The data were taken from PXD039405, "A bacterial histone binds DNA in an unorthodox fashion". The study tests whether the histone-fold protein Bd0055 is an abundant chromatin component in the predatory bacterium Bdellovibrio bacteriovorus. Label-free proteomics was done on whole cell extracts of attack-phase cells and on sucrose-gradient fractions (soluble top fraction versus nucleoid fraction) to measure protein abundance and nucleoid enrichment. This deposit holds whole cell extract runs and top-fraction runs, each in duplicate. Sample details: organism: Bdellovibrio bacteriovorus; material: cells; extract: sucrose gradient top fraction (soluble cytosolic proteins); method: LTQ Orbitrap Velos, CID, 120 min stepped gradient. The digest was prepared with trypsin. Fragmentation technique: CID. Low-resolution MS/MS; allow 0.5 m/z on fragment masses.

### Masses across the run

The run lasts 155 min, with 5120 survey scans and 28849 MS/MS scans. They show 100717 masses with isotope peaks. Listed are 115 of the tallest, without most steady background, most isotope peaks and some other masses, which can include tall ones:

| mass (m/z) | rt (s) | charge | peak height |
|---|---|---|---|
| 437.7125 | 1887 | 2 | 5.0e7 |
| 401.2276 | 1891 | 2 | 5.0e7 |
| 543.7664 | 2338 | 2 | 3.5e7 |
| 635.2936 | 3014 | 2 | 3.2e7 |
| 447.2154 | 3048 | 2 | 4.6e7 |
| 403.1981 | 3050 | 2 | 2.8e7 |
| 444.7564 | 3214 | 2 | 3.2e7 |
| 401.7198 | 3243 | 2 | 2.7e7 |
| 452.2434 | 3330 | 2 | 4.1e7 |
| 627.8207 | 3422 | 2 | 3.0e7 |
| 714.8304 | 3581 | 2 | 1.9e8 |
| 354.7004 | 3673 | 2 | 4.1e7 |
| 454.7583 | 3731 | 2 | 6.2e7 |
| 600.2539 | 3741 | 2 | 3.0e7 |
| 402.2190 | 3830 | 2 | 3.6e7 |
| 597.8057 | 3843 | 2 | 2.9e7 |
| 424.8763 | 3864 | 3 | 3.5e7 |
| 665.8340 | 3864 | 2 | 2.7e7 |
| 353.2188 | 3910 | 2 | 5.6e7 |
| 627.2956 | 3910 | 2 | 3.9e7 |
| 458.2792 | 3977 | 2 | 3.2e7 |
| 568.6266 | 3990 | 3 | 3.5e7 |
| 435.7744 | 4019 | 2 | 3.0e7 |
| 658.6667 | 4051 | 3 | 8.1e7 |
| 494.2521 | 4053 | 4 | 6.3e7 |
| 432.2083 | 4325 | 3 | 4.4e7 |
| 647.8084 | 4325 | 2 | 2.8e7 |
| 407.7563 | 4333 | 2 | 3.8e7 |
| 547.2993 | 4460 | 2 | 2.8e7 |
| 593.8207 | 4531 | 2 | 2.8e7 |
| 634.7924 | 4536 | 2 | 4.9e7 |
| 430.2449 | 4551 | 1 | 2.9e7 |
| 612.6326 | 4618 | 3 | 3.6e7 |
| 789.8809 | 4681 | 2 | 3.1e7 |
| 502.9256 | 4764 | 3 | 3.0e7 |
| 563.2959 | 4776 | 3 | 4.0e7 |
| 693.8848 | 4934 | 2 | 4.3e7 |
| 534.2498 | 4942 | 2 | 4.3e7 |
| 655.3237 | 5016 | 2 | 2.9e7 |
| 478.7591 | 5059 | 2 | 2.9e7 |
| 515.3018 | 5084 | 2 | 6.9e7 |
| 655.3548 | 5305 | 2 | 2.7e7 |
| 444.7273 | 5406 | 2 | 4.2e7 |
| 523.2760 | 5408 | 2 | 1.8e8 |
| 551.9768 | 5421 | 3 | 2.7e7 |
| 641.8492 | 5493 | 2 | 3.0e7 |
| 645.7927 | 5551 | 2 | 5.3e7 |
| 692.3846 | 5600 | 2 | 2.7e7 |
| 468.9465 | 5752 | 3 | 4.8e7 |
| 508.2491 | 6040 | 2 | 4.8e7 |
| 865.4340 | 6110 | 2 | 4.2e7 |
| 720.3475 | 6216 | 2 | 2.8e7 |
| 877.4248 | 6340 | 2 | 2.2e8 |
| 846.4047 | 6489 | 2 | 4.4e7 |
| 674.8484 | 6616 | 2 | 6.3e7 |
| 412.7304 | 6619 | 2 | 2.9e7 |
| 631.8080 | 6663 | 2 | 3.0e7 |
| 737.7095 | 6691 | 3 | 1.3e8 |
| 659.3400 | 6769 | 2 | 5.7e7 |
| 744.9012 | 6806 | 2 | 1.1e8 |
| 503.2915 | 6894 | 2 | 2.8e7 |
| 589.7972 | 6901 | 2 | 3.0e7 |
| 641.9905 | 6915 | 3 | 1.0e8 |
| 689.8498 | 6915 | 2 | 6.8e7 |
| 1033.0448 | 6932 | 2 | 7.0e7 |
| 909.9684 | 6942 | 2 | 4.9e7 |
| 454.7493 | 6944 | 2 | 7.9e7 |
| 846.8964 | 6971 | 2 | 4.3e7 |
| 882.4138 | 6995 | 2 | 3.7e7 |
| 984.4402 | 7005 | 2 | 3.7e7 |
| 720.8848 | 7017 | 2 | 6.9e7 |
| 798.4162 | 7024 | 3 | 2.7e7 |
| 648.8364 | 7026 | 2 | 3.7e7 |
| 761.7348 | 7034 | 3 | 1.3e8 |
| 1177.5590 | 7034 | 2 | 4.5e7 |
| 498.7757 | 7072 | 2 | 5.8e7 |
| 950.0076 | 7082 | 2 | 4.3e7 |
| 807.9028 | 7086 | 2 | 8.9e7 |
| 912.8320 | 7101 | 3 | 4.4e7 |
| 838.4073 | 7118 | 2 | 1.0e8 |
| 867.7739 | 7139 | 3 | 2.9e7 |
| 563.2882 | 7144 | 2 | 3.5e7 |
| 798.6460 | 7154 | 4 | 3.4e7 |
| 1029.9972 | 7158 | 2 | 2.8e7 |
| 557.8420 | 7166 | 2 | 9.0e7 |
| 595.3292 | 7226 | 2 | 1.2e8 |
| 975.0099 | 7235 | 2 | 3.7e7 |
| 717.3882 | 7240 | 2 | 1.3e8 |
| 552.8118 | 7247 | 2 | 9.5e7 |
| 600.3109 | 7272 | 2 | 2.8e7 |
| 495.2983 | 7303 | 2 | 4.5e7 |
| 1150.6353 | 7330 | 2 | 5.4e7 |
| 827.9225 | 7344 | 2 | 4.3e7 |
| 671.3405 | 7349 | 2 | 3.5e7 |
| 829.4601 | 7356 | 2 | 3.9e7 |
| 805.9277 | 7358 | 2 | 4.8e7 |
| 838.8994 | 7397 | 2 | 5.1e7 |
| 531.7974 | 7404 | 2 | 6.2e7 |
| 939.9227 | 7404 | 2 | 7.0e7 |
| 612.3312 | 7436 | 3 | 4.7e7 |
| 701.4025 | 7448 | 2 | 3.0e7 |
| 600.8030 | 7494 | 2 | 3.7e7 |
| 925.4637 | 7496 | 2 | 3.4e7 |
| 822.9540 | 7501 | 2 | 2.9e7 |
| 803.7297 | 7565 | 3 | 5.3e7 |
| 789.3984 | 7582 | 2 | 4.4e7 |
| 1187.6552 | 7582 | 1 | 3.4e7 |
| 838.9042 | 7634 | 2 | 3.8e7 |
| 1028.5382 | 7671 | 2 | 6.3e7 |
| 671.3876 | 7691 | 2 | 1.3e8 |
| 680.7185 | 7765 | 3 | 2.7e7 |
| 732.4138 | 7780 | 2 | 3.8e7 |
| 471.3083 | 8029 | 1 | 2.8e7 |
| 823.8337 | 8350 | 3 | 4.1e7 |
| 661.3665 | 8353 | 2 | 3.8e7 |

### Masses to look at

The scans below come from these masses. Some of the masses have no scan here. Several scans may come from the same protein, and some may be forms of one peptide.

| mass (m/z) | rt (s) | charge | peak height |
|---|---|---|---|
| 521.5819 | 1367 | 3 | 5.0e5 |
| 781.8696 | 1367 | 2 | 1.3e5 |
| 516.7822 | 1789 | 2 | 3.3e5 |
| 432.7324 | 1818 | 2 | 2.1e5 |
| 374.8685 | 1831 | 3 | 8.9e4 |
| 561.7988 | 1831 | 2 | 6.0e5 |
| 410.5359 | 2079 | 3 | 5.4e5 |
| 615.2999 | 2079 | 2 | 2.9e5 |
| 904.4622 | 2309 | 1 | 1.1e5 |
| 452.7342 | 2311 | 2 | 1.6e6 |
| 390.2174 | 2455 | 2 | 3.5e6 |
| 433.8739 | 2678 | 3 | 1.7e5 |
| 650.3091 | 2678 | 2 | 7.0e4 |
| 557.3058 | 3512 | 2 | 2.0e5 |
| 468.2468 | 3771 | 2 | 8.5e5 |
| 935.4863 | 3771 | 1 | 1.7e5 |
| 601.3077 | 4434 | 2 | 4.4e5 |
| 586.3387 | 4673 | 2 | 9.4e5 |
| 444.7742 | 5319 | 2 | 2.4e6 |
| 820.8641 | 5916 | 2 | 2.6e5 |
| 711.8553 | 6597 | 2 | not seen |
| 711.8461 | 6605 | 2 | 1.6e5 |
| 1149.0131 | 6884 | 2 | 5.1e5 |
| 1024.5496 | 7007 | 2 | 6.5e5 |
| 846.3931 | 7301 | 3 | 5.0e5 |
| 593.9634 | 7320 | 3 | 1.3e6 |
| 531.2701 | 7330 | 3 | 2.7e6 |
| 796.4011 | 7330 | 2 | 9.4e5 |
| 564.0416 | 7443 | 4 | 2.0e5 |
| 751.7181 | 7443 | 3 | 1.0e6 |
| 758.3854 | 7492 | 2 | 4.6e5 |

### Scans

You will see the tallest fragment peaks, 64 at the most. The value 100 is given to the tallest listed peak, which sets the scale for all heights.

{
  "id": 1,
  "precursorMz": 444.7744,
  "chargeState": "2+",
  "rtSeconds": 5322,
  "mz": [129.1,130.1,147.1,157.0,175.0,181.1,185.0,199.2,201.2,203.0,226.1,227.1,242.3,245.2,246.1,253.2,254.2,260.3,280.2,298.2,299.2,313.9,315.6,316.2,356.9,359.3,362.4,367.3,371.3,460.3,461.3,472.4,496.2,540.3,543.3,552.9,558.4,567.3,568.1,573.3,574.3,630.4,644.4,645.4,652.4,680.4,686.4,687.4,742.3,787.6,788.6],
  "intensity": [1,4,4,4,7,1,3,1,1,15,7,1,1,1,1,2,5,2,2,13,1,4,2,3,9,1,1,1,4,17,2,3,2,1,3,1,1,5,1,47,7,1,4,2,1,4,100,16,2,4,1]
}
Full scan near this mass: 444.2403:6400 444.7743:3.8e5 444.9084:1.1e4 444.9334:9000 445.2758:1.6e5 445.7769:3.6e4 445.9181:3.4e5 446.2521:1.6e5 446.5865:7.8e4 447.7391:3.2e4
Interpretation: TTLIEALK
Confidence in the match: 0.99
Explained peaks: 147.1 [y1], 260.3 [y2], 460.3 [y4], 573.3 [y5], 686.4 [y6], 787.6 [y7], 203.0 [b2], 316.2 [b3], 130.1 [y1-NH3], 185.0 [b2-H2O], 298.2 [b3-H2O], 175.0 [a2], 461.3 [y4 13C], 574.3 [y5 13C], 687.4 [y6 13C], 788.6 [y7 13C]

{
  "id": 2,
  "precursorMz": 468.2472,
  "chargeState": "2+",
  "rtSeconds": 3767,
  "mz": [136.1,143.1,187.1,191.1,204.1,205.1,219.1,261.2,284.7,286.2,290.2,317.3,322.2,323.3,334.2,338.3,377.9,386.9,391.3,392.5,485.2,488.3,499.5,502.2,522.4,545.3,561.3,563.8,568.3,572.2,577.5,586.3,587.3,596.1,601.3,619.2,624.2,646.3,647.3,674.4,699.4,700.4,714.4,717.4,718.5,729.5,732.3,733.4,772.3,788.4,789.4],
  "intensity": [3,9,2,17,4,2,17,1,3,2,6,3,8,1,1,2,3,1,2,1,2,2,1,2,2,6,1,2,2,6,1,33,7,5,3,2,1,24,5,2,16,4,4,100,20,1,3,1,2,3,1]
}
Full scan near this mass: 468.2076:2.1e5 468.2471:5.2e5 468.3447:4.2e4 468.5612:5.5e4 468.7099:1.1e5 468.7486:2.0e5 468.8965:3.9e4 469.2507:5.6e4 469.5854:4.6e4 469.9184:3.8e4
Interpretation: SMATEVIGK
Confidence in the match: 0.99
Explained peaks: 204.1 [y2], 317.3 [y3], 545.3 [y5], 646.3 [y6], 717.4 [y7], 219.1 [b2], 290.2 [b3], 391.3 [b4], 732.3 [b7], 699.4 [y7-H2O], 601.3 [b6-H2O], 714.4 [b7-H2O], 191.1 [a2], 647.3 [y6 13C], 718.5 [y7 13C], 733.4 [b7 13C]

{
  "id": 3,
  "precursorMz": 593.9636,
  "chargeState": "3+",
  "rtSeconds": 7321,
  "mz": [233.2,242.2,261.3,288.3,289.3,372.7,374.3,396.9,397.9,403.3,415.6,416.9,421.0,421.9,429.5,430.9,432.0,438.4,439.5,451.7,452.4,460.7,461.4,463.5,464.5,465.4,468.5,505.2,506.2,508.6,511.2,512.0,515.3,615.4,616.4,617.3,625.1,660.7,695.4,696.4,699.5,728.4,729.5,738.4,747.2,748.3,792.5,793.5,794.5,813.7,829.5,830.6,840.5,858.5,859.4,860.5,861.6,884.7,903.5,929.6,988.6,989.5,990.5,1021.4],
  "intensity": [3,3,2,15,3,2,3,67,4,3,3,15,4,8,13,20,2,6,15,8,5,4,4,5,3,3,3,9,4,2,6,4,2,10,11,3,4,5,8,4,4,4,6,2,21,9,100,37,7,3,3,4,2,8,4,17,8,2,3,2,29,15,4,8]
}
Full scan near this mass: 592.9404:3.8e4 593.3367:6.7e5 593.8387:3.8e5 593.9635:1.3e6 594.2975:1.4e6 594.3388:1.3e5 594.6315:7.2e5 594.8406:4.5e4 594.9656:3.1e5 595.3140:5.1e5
Interpretation: SDFHFLLQPYEDLR
Confidence in the match: 0.99
Explained peaks: 288.3 [y2], 403.3 [y3], 695.4 [y5], 792.5 [y6], 396.9 [y6 2+], 374.3 [b6 2+], 860.5 [b7], 430.9 [b7 2+], 988.6 [b8], 625.1 [b10 2+], 515.3 [y4-NH3], 696.4 [y5 13C], 793.5 [y6 13C], 861.6 [b7 13C], 989.5 [b8 13C]

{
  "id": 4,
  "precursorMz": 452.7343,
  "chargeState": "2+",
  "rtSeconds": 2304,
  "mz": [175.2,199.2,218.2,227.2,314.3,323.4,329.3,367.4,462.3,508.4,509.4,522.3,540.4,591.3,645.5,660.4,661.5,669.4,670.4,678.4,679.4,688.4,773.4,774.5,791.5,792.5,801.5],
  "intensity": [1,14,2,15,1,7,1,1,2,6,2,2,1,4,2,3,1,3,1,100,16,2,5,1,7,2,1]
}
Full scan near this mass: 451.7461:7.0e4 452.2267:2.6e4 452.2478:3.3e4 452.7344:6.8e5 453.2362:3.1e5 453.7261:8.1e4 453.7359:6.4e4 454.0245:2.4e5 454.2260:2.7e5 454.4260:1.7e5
Interpretation: ILSEDEAK
Confidence in the match: 0.99
Explained peaks: 218.2 [y2], 462.3 [y4], 591.3 [y5], 678.4 [y6], 791.5 [y7], 227.2 [b2], 314.3 [b3], 660.4 [y6-H2O], 773.4 [y7-H2O], 669.4 [b6-H2O], 199.2 [a2], 661.5 [y6-H2O 13C], 670.4 [b6-H2O 13C], 679.4 [y6 13C], 792.5 [y7 13C]

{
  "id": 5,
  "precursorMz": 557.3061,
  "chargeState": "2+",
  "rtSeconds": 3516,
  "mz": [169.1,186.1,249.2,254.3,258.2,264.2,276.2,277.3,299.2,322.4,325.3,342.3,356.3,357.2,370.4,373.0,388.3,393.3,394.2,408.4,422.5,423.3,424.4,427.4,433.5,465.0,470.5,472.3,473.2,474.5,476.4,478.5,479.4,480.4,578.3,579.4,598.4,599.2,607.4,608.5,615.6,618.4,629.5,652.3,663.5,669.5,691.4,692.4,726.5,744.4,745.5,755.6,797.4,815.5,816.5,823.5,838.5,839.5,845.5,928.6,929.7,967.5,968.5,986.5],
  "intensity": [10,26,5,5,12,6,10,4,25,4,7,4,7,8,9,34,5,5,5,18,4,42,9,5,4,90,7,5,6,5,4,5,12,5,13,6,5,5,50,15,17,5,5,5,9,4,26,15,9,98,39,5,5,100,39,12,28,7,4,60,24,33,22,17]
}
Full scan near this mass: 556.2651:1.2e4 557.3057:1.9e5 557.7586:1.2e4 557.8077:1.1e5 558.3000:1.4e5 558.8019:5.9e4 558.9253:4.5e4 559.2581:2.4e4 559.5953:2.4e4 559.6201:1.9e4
Interpretation: GQLAHAIFEK
Confidence in the match: 0.70
Competing matches: GQLAHALFEK (0.30)
The sequence fits with Ile and with Leu.
Explained peaks (best match): 276.2 [y2], 423.3 [y3], 607.4 [y5], 744.4 [y6], 373.0 [y6 2+], 815.5 [y7], 408.4 [y7 2+], 928.6 [y8], 465.0 [y8 2+], 186.1 [b2], 299.2 [b3], 370.4 [b4], 578.3 [b6], 691.4 [b7], 838.5 [b8], 967.5 [b9], 258.2 [y2-H2O], 726.5 [y6-H2O], 797.4 [y7-H2O], 169.1 [b2-NH3], 342.3 [a4], 663.5 [a7], 424.4 [y3 13C], 579.4 [b6 13C], 608.5 [y5 13C], 692.4 [b7 13C], 745.5 [y6 13C], 816.5 [y7 13C], 839.5 [b8 13C], 929.7 [y8 13C], 968.5 [b9 13C]

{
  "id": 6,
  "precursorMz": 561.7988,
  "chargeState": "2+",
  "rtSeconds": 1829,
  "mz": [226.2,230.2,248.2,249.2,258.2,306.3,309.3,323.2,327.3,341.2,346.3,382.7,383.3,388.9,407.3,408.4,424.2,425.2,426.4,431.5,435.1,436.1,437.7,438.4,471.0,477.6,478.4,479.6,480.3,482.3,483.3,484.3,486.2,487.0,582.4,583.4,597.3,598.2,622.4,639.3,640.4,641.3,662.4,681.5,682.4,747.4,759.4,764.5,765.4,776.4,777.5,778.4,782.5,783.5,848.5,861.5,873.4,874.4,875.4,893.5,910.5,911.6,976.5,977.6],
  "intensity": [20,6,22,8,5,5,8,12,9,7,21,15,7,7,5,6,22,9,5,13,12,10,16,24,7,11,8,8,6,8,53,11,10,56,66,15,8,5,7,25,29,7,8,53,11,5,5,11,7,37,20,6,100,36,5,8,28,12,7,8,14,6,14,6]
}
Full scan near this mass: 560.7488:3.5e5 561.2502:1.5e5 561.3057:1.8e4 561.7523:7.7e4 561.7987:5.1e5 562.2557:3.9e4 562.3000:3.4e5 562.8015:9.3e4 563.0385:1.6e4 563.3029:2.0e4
Interpretation: DPQTVVHAQK
Confidence in the match: 0.99
Explained peaks: 346.3 [y3], 483.3 [y4], 582.4 [y5], 681.5 [y6], 782.5 [y7], 910.5 [y8], 341.2 [b3], 640.4 [b6], 848.5 [b8], 976.5 [b9], 258.2 [y2-NH3], 764.5 [y7-H2O], 893.5 [y8-NH3], 323.2 [b3-H2O], 424.2 [b4-H2O], 622.4 [b6-H2O], 759.4 [b7-H2O], 484.3 [y4 13C], 583.4 [y5 13C], 641.3 [b6 13C], 682.4 [y6 13C], 783.5 [y7 13C], 911.6 [y8 13C], 977.6 [b9 13C]

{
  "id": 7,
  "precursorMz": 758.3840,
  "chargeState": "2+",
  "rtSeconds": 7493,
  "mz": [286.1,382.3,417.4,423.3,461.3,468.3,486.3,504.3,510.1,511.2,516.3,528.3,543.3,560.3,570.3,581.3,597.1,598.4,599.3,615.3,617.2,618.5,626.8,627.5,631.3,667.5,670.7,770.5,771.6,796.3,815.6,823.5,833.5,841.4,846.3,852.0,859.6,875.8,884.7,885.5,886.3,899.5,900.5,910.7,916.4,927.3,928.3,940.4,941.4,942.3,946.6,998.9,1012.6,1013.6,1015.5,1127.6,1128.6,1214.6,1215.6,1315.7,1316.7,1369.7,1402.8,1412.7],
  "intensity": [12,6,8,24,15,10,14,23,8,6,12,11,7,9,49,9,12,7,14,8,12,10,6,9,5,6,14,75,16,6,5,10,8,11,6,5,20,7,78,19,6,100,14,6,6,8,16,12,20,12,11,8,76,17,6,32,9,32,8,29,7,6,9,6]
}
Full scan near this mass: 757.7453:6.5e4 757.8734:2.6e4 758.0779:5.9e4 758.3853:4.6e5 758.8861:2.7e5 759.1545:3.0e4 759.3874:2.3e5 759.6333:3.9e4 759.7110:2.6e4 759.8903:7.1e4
Interpretation: LSTSDLEISFFEK
Confidence in the match: 0.99
Explained peaks: 423.3 [y3], 570.3 [y4], 770.5 [y6], 899.5 [y7], 1012.6 [y8], 1127.6 [y9], 1214.6 [y10], 1315.7 [y11], 1402.8 [y12], 504.3 [b5], 617.2 [b6], 859.6 [b8], 946.6 [b9], 1369.7 [b12], 486.3 [b5-H2O], 599.3 [b6-H2O], 841.4 [b8-H2O], 771.6 [y6 13C], 900.5 [y7 13C], 1013.6 [y8 13C], 1128.6 [y9 13C], 1215.6 [y10 13C], 1316.7 [y11 13C]

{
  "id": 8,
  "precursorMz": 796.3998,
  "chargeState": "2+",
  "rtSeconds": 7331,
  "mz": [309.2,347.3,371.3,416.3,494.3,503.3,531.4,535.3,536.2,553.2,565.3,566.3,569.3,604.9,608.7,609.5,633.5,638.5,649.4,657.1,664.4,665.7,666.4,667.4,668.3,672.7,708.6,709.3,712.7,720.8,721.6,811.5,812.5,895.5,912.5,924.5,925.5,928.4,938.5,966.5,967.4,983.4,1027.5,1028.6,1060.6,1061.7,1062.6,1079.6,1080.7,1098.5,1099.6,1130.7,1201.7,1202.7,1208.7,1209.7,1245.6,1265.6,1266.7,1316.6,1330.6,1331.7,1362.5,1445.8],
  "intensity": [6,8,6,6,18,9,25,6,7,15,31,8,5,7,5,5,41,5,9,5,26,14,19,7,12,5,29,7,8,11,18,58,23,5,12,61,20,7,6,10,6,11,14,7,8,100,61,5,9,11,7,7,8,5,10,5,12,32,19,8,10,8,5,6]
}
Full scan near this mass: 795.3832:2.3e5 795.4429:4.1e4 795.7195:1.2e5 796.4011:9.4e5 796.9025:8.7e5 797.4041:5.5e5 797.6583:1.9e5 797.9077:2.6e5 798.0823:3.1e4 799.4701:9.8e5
Interpretation: DPNGFHLFVAFAEK
Confidence in the match: 0.99
Explained peaks: 347.3 [y3], 494.3 [y4], 565.3 [y5], 664.4 [y6], 811.5 [y7], 924.5 [y8], 1061.7 [y9], 1208.7 [y10], 604.9 [y10 2+], 1265.6 [y11], 633.5 [y11 2+], 668.3 [b6], 928.4 [b8], 1027.5 [b9], 1098.5 [b10], 1245.6 [b11], 1316.6 [b12], 1445.8 [b13], 309.2 [b3-H2O], 503.3 [a5], 531.4 [y9 2+ or b5], 566.3 [y5 13C], 812.5 [y7 13C], 925.5 [y8 13C], 1028.6 [b9 13C], 1062.6 [y9 13C], 1099.6 [b10 13C], 1209.7 [y10 13C], 1266.7 [y11 13C]

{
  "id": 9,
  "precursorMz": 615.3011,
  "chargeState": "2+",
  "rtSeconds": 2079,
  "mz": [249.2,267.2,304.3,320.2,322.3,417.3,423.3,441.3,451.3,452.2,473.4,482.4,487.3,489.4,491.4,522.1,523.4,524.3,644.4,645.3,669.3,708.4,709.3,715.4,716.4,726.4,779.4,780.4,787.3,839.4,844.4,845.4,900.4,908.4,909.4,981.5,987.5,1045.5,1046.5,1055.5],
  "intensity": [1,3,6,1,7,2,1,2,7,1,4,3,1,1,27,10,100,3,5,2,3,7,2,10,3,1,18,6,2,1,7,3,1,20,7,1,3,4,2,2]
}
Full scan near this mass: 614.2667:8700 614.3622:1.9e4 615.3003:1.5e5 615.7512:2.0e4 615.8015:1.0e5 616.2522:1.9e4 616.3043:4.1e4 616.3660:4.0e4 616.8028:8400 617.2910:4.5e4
Interpretation: AIHEAM(+15.99)GSLER
Confidence in the match: 0.99
Explained peaks: 417.3 [y3], 779.4 [y7], 908.4 [y8], 1045.5 [y9], 523.4 [y9 2+], 322.3 [b3], 451.3 [b4], 669.3 [b6], 726.4 [b7], 1055.5 [b10], 452.2 [b4 13C], 780.4 [y7 13C], 1046.5 [y9 13C]

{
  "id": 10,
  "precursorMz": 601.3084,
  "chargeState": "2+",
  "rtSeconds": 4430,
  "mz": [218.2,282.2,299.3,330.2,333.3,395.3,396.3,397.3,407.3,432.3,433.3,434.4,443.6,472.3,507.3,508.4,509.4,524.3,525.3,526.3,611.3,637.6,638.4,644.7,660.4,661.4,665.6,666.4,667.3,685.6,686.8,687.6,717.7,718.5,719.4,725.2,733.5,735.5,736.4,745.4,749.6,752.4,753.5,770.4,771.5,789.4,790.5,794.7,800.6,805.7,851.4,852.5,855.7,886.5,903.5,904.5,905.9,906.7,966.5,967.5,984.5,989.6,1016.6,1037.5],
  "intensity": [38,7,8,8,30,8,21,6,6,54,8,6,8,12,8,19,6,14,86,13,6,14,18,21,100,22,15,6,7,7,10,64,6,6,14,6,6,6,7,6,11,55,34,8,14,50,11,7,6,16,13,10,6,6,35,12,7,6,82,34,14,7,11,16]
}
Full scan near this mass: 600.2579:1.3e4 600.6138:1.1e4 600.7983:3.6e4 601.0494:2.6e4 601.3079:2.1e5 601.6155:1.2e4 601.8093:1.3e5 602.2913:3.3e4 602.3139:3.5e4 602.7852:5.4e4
Interpretation: QGLNEIDVDAK
Confidence in the match: 0.99
Explained peaks: 218.2 [y2], 333.3 [y3], 432.3 [y4], 660.4 [y6], 789.4 [y7], 903.5 [y8], 1016.6 [y9], 299.3 [b3], 770.4 [b7], 984.5 [b9], 771.5 [y7-H2O], 886.5 [y8-NH3], 282.2 [b3-NH3], 396.3 [b4-NH3], 524.3 [b5-H2O], 525.3 [b5-NH3], 638.4 [b6-NH3], 752.4 [b7-H2O], 851.4 [b8-H2O], 966.5 [b9-H2O], 1037.5 [b10-H2O], 397.3 [b4-NH3 13C], 433.3 [y4 13C], 526.3 [b5-NH3 13C], 661.4 [y6 13C], 753.5 [b7-H2O 13C], 790.5 [y7 13C], 904.5 [y8 13C], 967.5 [b9-H2O 13C]

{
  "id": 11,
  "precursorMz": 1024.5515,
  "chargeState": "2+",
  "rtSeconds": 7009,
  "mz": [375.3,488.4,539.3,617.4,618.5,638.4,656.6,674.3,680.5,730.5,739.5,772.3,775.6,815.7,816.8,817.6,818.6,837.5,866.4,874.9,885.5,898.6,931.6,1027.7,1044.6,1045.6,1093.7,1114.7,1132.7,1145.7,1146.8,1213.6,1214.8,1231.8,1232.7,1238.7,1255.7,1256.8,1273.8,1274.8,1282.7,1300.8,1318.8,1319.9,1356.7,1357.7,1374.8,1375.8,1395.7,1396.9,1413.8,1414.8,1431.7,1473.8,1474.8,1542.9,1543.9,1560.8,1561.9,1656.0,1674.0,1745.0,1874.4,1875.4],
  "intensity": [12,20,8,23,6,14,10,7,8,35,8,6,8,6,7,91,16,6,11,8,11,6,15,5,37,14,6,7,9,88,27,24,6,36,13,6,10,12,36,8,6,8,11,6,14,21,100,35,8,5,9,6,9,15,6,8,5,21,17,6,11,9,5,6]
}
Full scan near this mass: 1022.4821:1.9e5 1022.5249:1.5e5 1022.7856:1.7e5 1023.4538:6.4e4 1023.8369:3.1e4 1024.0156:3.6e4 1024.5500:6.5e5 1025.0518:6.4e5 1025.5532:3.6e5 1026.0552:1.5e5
Interpretation: SVITSSVTQTQVSLELAER
Confidence in the match: 0.99
Explained peaks: 375.3 [y3], 617.4 [y5], 730.5 [y6], 817.6 [y7], 1044.6 [y9], 1145.7 [y10], 1273.8 [y11], 1374.8 [y12], 1473.8 [y13], 874.9 [y16 2+], 931.6 [y17 2+], 674.3 [b7], 775.6 [b8], 1132.7 [b11], 1231.8 [b12], 1318.8 [b13], 1431.7 [b14], 1674.0 [b16], 1745.0 [b17], 898.6 [y8-H2O], 1027.7 [y9-NH3], 1255.7 [y11-H2O], 1256.8 [y11-NH3], 1356.7 [y12-H2O], 1357.7 [y12-NH3], 815.7 [y15-H2O 2+], 656.6 [b7-H2O], 885.5 [b9-H2O], 1114.7 [b11-H2O], 1213.6 [b12-H2O], 1300.8 [b13-H2O], 1413.8 [b14-H2O], 1656.0 [b16-H2O], 488.4 [y4 or b5], 1560.8 [y14 or b15], 618.5 [y5 13C], 818.6 [y7 13C], 1045.6 [y9 13C], 1146.8 [y10 13C], 1232.7 [b12 13C], 1274.8 [y11 13C], 1319.9 [b13 13C], 1375.8 [y12 13C], 1474.8 [y13 13C]

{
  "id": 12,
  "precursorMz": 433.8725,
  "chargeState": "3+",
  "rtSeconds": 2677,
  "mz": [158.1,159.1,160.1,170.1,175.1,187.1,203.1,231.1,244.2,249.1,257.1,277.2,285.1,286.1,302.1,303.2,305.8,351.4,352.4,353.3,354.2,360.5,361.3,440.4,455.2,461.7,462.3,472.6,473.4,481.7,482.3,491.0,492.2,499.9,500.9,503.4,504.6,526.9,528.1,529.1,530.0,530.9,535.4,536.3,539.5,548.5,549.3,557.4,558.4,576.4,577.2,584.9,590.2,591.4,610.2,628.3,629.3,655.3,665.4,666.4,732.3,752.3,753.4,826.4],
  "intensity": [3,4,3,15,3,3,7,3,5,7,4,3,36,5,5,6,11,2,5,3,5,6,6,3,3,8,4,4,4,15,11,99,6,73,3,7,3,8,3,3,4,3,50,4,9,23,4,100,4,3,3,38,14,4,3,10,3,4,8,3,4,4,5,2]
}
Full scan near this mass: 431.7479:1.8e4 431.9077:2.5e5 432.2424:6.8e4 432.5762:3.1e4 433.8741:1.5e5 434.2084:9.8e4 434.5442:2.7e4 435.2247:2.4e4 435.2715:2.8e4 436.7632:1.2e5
Interpretation: WDELQHSTQR
Confidence in the match: 0.95
Explained peaks: 175.1 [y1], 303.2 [y2], 628.3 [y5], 499.9 [y8 2+], 557.4 [y9 2+], 302.1 [b2], 285.1 [y2-H2O], 305.8 [y5-H2O 2+], 548.5 [y9-H2O 2+], 629.3 [y5 13C]

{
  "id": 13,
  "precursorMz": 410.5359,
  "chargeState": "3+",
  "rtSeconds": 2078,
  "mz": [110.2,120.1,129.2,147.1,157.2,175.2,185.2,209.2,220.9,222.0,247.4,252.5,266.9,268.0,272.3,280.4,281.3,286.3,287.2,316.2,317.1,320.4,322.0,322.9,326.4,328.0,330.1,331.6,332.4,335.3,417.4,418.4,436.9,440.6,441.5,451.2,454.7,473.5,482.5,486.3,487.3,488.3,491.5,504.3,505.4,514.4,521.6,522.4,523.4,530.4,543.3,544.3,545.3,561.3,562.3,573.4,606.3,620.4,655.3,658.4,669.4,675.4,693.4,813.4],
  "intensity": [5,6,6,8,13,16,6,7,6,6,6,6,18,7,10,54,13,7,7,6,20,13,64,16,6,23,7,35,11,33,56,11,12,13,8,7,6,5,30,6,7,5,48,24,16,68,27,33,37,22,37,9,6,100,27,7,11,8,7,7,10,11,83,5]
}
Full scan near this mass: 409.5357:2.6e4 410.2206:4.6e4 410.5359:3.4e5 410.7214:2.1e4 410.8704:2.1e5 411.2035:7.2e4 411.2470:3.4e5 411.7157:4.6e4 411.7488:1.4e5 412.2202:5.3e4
Same neutral mass as scan 9, at another charge and at about the same time. Recurring here: that scan's b3, b4, b6, y3 and y9 2+.
Interpretation: AIHEAM(+15.99)GSLER
Confidence in the match: 0.99
Explained peaks: 175.2 [y1], 417.4 [y3], 209.2 [y3 2+], 504.3 [y4], 561.3 [y5], 523.4 [y9 2+], 185.2 [b2], 322.0 [b3], 451.2 [b4], 522.4 [b5], 669.4 [b6], 335.3 [b6 2+], 813.4 [b8], 286.3 [y2-H2O], 486.3 [y4-H2O], 487.3 [y4-NH3], 272.3 [y5-H2O 2+], 157.2 [a2 or y1-H2O], 110.2 [H immonium], 418.4 [y3 13C], 562.3 [y5 13C]

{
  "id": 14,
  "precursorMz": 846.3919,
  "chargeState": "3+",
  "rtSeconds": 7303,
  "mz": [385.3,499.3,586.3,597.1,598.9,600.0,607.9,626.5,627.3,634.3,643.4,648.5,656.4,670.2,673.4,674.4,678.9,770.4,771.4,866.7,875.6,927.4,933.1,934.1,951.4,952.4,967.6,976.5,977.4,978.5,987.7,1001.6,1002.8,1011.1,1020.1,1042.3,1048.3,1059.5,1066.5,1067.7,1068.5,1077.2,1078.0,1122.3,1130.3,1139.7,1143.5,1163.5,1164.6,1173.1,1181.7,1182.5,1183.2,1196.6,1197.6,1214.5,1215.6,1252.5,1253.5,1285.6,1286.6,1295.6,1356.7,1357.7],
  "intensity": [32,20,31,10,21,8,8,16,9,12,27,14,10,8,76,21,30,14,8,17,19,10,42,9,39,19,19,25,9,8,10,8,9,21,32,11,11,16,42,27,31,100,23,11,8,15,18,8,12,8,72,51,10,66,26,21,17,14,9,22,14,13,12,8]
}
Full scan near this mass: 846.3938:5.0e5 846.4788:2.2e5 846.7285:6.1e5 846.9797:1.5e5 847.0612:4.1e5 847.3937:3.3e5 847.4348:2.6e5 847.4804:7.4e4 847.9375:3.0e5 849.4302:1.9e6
Interpretation: YDWVIHLDTAAADDYDSSNPIR
Confidence in the match: 0.99
Explained peaks: 385.3 [y3], 499.3 [y4], 586.3 [y5], 673.4 [y6], 951.4 [y8], 1066.5 [y9], 1181.7 [y10], 1252.5 [y11], 987.7 [y18 2+], 1130.3 [y20 2+], 927.4 [b7], 1042.3 [b8], 1143.5 [b9], 1214.5 [b10], 607.9 [b10 2+], 1285.6 [b11], 643.4 [b11 2+], 1356.7 [b12], 678.9 [b12 2+], 875.6 [b15 2+], 933.1 [b16 2+], 976.5 [b17 2+], 1020.1 [b18 2+], 1077.2 [b19 2+], 770.4 [y7-H2O], 1163.5 [y10-H2O], 1196.6 [b10-H2O], 634.3 [b11-H2O 2+], 967.6 [b17-H2O 2+], 1011.1 [b18-H2O 2+], 1173.1 [b21-H2O 2+], 674.4 [y6 13C], 952.4 [y8 13C], 1182.5 [y10 13C], 1197.6 [b10-H2O 13C], 1215.6 [b10 13C], 1253.5 [y11 13C], 1286.6 [b11 13C], 1357.7 [b12 13C]

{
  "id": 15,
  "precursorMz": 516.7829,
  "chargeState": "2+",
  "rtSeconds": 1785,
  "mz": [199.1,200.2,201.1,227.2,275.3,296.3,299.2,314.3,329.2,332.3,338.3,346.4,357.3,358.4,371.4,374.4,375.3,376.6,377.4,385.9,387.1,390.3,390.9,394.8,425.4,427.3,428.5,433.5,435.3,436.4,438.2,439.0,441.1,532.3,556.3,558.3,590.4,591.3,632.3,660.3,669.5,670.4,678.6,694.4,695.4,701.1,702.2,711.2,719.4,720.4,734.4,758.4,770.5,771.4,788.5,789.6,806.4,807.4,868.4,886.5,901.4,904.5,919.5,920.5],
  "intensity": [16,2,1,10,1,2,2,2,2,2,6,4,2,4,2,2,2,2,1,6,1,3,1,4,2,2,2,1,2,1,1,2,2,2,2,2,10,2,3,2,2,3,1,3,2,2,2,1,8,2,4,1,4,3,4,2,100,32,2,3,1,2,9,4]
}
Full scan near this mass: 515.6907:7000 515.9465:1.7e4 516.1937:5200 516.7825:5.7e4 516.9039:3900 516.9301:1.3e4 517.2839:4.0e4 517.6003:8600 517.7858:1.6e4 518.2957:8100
Relative to scan 4, the neutral mass is about 128.10 Da heavier. The peaks in common include scan 4's b2 and b3. Shifted by that mass: that scan's y2 to 346.4 (y3 here), y4 to 590.4 (y5 here), y5 to 719.4 (y6 here), y6 to 806.4 (y7 here), y7 to 919.5 (y8 here).
Interpretation: ILSEDEAKK
Confidence in the match: 0.99
Explained peaks: 346.4 [y3], 590.4 [y5], 719.4 [y6], 806.4 [y7], 919.5 [y8], 227.2 [b2], 314.3 [b3], 886.5 [b8], 329.2 [y3-NH3], 788.5 [y7-H2O], 425.4 [b4-H2O], 199.1 [a2], 591.3 [y5 13C], 720.4 [y6 13C], 789.6 [y7-H2O 13C], 807.4 [y7 13C], 920.5 [y8 13C]

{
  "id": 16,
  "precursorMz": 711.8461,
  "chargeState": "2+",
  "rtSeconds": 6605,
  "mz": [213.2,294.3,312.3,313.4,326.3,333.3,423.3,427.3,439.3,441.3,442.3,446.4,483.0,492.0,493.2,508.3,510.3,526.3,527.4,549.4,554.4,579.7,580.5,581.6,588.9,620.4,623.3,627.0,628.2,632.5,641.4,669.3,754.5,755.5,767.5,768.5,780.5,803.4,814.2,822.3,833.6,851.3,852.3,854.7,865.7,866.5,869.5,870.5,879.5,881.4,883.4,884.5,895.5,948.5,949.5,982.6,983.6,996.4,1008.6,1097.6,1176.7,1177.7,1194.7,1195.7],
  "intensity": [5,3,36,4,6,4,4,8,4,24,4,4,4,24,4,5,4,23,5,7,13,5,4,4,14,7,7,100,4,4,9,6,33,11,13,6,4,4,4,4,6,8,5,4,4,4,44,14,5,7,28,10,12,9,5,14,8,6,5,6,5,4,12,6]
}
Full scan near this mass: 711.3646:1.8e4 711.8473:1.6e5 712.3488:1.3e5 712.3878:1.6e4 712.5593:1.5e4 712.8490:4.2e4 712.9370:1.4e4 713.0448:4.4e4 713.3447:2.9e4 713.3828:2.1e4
Interpretation: DLPDIDLDVDHR
Confidence in the match: 0.99
Explained peaks: 312.3 [y2], 427.3 [y3], 526.3 [y4], 641.4 [y5], 754.5 [y6], 869.5 [y7], 982.6 [y8], 492.0 [y8 2+], 1097.6 [y9], 549.4 [y9 2+], 1194.7 [y10], 326.3 [b3], 441.3 [b4], 554.4 [b5], 669.3 [b6], 294.3 [y2-H2O], 508.3 [y4-H2O], 623.3 [y5-H2O], 1176.7 [y10-H2O], 588.9 [y10-H2O 2+], 423.3 [b4-H2O], 879.5 [b8-H2O], 442.3 [b4 13C], 527.4 [y4 13C], 755.5 [y6 13C], 870.5 [y7 13C], 983.6 [y8 13C], 1195.7 [y10 13C]

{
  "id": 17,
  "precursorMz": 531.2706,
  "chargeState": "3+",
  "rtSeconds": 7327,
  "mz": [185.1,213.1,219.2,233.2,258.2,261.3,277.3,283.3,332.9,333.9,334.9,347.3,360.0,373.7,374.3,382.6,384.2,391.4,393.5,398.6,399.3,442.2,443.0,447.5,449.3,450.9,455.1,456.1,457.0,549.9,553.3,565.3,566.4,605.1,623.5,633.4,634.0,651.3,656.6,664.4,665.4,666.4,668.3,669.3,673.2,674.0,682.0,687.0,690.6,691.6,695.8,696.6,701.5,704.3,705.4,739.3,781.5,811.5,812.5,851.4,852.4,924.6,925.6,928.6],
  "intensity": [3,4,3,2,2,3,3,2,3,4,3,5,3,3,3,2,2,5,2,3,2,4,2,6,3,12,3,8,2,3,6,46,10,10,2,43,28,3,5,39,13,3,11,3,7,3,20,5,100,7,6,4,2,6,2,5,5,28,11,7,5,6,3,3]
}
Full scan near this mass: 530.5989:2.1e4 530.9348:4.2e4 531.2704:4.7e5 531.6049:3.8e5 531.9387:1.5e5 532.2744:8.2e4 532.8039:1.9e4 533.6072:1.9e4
The same neutral mass as scan 8, at another charge and at about the same time. Shared peaks include that scan's b8, y3, y5, y6, y7, y8, y10 2+ and y11 2+.
Interpretation: DPNGFHLFVAFAEK
Confidence in the match: 0.99
Explained peaks: 347.3 [y3], 565.3 [y5], 664.4 [y6], 811.5 [y7], 924.6 [y8], 605.1 [y10 2+], 633.4 [y11 2+], 690.6 [y12 2+], 213.1 [b2], 384.2 [b4], 668.3 [b6], 781.5 [b7], 928.6 [b8], 549.9 [b10 2+], 623.5 [b11 2+], 258.2 [y2-H2O], 651.3 [b6-NH3], 185.1 [a2], 566.4 [y5 13C], 665.4 [y6 13C], 669.3 [b6 13C], 812.5 [y7 13C], 925.6 [y8 13C]

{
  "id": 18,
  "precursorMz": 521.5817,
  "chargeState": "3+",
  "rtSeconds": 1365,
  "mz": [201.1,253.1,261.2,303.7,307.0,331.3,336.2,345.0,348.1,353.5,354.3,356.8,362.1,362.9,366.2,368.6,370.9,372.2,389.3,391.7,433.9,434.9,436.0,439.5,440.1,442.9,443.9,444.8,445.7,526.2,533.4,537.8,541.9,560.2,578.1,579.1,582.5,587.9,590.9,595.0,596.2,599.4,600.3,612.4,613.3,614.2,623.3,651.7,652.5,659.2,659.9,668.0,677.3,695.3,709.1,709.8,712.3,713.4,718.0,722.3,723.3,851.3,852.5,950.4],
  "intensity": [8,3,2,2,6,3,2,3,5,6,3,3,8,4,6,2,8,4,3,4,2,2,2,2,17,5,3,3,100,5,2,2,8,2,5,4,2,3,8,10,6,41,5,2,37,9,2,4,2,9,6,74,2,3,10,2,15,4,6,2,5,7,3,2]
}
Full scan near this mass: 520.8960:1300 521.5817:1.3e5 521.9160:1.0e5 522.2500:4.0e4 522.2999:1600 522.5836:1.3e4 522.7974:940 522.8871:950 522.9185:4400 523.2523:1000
Interpretation: DIHDNQQVSHQNK
Confidence in the match: 0.99
Explained peaks: 261.2 [y2], 389.3 [y3], 526.2 [y4], 613.3 [y5], 712.3 [y6], 356.8 [y6 2+], 541.9 [y9 2+], 599.4 [y10 2+], 668.0 [y11 2+], 445.7 [y11 3+], 366.2 [b3], 723.3 [b6], 362.1 [b6 2+], 851.3 [b7], 950.4 [b8], 709.1 [b12 2+], 201.1 [a2], 659.2 [y11-H2O 2+ or y11-NH3 2+], 614.2 [y5 13C], 713.4 [y6 13C], 852.5 [b7 13C]

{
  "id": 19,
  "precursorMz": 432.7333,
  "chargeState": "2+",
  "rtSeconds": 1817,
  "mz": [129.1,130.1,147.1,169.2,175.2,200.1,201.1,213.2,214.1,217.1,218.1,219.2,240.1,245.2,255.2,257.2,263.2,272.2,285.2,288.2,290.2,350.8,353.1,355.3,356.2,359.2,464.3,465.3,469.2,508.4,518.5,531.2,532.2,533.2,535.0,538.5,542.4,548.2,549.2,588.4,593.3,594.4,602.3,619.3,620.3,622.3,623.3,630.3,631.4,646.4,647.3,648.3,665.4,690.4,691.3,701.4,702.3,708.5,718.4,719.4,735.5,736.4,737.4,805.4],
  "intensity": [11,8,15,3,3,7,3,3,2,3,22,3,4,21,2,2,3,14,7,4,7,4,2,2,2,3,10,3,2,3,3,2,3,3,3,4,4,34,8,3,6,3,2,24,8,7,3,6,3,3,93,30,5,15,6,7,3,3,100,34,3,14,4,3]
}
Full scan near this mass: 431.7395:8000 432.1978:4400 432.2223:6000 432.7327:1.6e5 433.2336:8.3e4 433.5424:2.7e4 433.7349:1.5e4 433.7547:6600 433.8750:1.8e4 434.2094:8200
Interpretation: RDEFVAK
Confidence in the match: 0.99
Explained peaks: 147.1 [y1], 218.1 [y2], 464.3 [y4], 593.3 [y5], 708.5 [y6], 272.2 [b2], 548.2 [b4], 647.3 [b5], 718.4 [b6], 531.2 [b4-NH3], 630.3 [b5-NH3], 701.4 [b6-NH3], 619.3 [a5], 129.1 [a1 or y1-H2O], 690.4 [y6-H2O or a6], 465.3 [y4 13C], 549.2 [b4 13C], 594.4 [y5 13C], 631.4 [b5-NH3 13C], 648.3 [b5 13C], 702.3 [b6-NH3 13C], 719.4 [b6 13C]

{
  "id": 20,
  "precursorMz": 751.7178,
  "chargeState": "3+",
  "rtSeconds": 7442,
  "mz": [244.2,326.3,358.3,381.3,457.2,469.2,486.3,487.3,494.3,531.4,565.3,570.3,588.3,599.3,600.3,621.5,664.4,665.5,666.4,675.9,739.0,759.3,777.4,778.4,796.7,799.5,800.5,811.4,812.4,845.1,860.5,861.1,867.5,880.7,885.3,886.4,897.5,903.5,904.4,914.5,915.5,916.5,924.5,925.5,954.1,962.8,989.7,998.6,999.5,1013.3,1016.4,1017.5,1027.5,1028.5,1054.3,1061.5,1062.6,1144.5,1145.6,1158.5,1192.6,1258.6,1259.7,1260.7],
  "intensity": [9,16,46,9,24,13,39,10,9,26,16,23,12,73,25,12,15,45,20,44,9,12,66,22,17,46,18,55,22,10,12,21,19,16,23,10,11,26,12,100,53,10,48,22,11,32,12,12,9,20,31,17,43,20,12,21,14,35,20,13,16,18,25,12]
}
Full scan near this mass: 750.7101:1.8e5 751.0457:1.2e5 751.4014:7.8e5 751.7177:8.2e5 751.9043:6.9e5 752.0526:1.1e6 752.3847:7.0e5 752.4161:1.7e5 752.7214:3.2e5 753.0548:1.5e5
Relative to scan 17, the neutral mass is about 661.34 Da heavier. Shared peaks include that scan's y5, y6, y7 and y8. Shifted by that mass, divided by the ion's charge: that scan's b10 2+ to 880.7 (b16 2+ here).
Interpretation: DLTGFKDPNGFHLFVAFAEK
Confidence in the match: 0.99
Explained peaks: 494.3 [y4], 565.3 [y5], 664.4 [y6], 811.4 [y7], 924.5 [y8], 1061.5 [y9], 739.0 [y13 2+], 796.7 [y14 2+], 860.5 [y15 2+], 962.8 [y17 2+], 1013.3 [y18 2+], 675.9 [y18 3+], 777.4 [b7], 1192.6 [b11], 665.5 [b12 2+], 845.1 [b15 2+], 880.7 [b16 2+], 989.7 [b18 2+], 1054.3 [b19 2+], 759.3 [b7-H2O], 531.4 [y9 2+ or y14 3+], 778.4 [b7 13C], 812.4 [y7 13C], 925.5 [y8 13C], 1062.6 [y9 13C]

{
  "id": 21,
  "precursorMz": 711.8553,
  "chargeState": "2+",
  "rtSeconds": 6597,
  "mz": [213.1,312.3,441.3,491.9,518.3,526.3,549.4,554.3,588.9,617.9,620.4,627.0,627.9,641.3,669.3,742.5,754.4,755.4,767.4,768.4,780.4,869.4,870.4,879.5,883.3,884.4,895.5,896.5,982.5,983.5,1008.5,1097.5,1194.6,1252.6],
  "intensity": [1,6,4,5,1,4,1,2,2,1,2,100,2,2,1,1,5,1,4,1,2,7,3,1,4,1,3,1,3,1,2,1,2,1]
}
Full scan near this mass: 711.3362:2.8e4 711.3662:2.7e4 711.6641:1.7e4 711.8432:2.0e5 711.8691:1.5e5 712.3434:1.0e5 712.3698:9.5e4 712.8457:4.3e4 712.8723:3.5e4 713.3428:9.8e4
Same precursor as scan 16 and at about the same time. The peaks in common include scan 16's b4, b5, b6, y2, y8, y8 2+ and y10.
Interpretation: DLPDIDLDVDHR
Confidence in the match: 0.90
Explained peaks: 312.3 [y2], 982.5 [y8], 491.9 [y8 2+], 1194.6 [y10], 441.3 [b4], 554.3 [b5], 669.3 [b6], 983.5 [y8 13C]

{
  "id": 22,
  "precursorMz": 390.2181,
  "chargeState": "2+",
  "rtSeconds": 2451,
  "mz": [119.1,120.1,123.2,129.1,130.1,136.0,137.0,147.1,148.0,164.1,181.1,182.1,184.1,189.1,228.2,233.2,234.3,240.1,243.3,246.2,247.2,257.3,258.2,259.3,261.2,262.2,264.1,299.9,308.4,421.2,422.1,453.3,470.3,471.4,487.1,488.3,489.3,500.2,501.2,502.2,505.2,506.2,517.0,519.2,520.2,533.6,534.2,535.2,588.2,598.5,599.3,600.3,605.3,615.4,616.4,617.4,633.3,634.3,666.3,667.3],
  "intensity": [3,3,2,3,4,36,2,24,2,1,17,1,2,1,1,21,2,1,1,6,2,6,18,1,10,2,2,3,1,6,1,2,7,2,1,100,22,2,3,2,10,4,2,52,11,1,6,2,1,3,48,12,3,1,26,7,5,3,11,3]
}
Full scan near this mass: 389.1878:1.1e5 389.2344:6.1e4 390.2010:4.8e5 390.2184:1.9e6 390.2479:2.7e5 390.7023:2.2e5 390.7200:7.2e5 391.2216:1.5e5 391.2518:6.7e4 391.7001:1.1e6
Interpretation: no peptide assigned

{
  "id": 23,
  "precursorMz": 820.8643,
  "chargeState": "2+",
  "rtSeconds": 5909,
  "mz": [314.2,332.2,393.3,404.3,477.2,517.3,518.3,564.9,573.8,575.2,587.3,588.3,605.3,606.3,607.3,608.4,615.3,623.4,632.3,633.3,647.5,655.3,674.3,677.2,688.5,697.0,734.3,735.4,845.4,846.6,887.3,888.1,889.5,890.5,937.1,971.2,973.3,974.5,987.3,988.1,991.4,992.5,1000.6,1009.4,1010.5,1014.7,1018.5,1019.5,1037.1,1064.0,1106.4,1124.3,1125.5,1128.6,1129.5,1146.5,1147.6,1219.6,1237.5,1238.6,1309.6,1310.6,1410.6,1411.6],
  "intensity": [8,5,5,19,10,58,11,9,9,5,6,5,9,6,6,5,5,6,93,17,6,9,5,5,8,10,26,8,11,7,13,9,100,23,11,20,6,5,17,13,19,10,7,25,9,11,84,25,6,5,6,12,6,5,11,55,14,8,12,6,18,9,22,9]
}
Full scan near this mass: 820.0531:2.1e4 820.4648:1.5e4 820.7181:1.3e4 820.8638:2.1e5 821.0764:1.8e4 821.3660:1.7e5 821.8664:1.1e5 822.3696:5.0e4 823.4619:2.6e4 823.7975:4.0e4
Interpretation: TETYQEAWDLNDR
Confidence in the match: 0.99
Explained peaks: 404.3 [y3], 517.3 [y4], 632.3 [y5], 889.5 [y7], 1018.5 [y8], 1146.5 [y9], 573.8 [y9 2+], 1309.6 [y10], 655.3 [y10 2+], 1410.6 [y11], 332.2 [b3], 623.4 [b5], 1009.4 [b8], 1124.3 [b9], 1237.5 [b10], 615.3 [y5-NH3], 1128.6 [y9-H2O], 1129.5 [y9-NH3], 564.9 [y9-H2O 2+], 697.0 [y11-H2O 2+], 314.2 [b3-H2O], 477.2 [b4-H2O], 605.3 [b5-H2O], 734.3 [b6-H2O], 991.4 [b8-H2O], 1106.4 [b9-H2O], 1219.6 [b10-H2O], 518.3 [y4 13C], 633.3 [y5 13C], 890.5 [y7 13C], 992.5 [b8-H2O 13C], 1010.5 [b8 13C], 1019.5 [y8 13C], 1125.5 [b9 13C], 1147.6 [y9 13C], 1238.6 [b10 13C], 1310.6 [y10 13C], 1411.6 [y11 13C]

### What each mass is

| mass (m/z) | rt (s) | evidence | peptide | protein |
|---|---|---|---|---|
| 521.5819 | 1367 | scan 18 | DIHDNQQVSHQNK | tatA |
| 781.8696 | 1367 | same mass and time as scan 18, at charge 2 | DIHDNQQVSHQNK | tatA |
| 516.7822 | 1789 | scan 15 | ILSEDEAKK | Methyl-accepting chemotaxis protein (Q6MIQ9) |
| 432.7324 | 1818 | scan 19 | RDEFVAK | Putative exonuclease (Q6MIL5) |
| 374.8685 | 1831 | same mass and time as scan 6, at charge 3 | DPQTVVHAQK | NadR/Ttd14 AAA domain-containing protein (Q6MKJ8) |
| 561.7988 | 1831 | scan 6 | DPQTVVHAQK | NadR/Ttd14 AAA domain-containing protein (Q6MKJ8) |
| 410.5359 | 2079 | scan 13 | AIHEAM(+15.99)GSLER | Methyl-accepting chemotaxis protein (Q6MIQ9) |
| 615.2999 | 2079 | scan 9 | AIHEAM(+15.99)GSLER | Methyl-accepting chemotaxis protein (Q6MIQ9) |
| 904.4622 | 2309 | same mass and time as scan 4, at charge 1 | ILSEDEAK | Methyl-accepting chemotaxis protein (Q6MIQ9) |
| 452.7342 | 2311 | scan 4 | ILSEDEAK | Methyl-accepting chemotaxis protein (Q6MIQ9) |
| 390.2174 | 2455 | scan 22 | unknown | - |
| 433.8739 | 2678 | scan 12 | WDELQHSTQR | Putative exonuclease (Q6MIL5) |
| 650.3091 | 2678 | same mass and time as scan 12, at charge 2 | WDELQHSTQR | Putative exonuclease (Q6MIL5) |
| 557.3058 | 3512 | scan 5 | GQLAHAIFEK (I or L uncertain) | Putative exonuclease (Q6MIL5) |
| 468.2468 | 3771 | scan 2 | SMATEVIGK | Methyl-accepting chemotaxis protein (Q6MIQ9) |
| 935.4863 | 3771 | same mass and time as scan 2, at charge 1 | SMATEVIGK | Methyl-accepting chemotaxis protein (Q6MIQ9) |
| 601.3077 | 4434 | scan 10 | QGLNEIDVDAK | tatA |
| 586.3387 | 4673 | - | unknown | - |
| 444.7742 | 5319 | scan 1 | TTLIEALK | NadR/Ttd14 AAA domain-containing protein (Q6MKJ8) |
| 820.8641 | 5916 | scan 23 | TETYQEAWDLNDR | NadR/Ttd14 AAA domain-containing protein (Q6MKJ8) |
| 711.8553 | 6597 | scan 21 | DLPDIDLDVDHR | Putative exonuclease (Q6MIL5) |
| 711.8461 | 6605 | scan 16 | DLPDIDLDVDHR | Putative exonuclease (Q6MIL5) |
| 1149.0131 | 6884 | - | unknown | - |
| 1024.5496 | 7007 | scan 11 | SVITSSVTQTQVSLELAER | Methyl-accepting chemotaxis protein (Q6MIQ9) |
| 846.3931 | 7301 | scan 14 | YDWVIHLDTAAADDYDSSNPIR | NadR/Ttd14 AAA domain-containing protein (Q6MKJ8) |
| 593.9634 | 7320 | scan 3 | SDFHFLLQPYEDLR | Putative exonuclease (Q6MIL5) |
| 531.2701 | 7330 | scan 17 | DPNGFHLFVAFAEK | Methyl-accepting chemotaxis protein (Q6MIQ9) |
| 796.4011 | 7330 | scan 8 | DPNGFHLFVAFAEK | Methyl-accepting chemotaxis protein (Q6MIQ9) |
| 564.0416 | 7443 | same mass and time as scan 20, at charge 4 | DLTGFKDPNGFHLFVAFAEK | Methyl-accepting chemotaxis protein (Q6MIQ9) |
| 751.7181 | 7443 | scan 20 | DLTGFKDPNGFHLFVAFAEK | Methyl-accepting chemotaxis protein (Q6MIQ9) |
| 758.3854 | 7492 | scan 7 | LSTSDLEISFFEK | Putative exonuclease (Q6MIL5) |

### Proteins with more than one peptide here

- Scans 1, 6, 14 and 23: 4 peptides of NadR/Ttd14 AAA domain-containing protein (Bd2390, Q6MKJ8). These scans cover residues 18-25, 52-61 and 119-153 of its 201 residues.
- Scans 2, 4, 8, 9, 11, 13, 15, 17 and 20: 7 peptides of Methyl-accepting chemotaxis protein (Bd3092, Q6MIQ9). These scans cover residues 72-80, 119-138, 379-397, 432-442 and 474-482 of its 484 residues.
- Scans 3, 5, 7, 12, 16, 19 and 21: 6 peptides of Putative exonuclease (Bd3140, Q6MIL5). These scans cover residues 219-232, 336-348, 394-400, 569-578, 640-651 and 654-663 of its 907 residues.
- Scans 10 and 18: 2 peptides of Sec-independent protein translocase protein TatA (tatA, Q6ML26). These scans cover residues 41-64 of its 79 residues.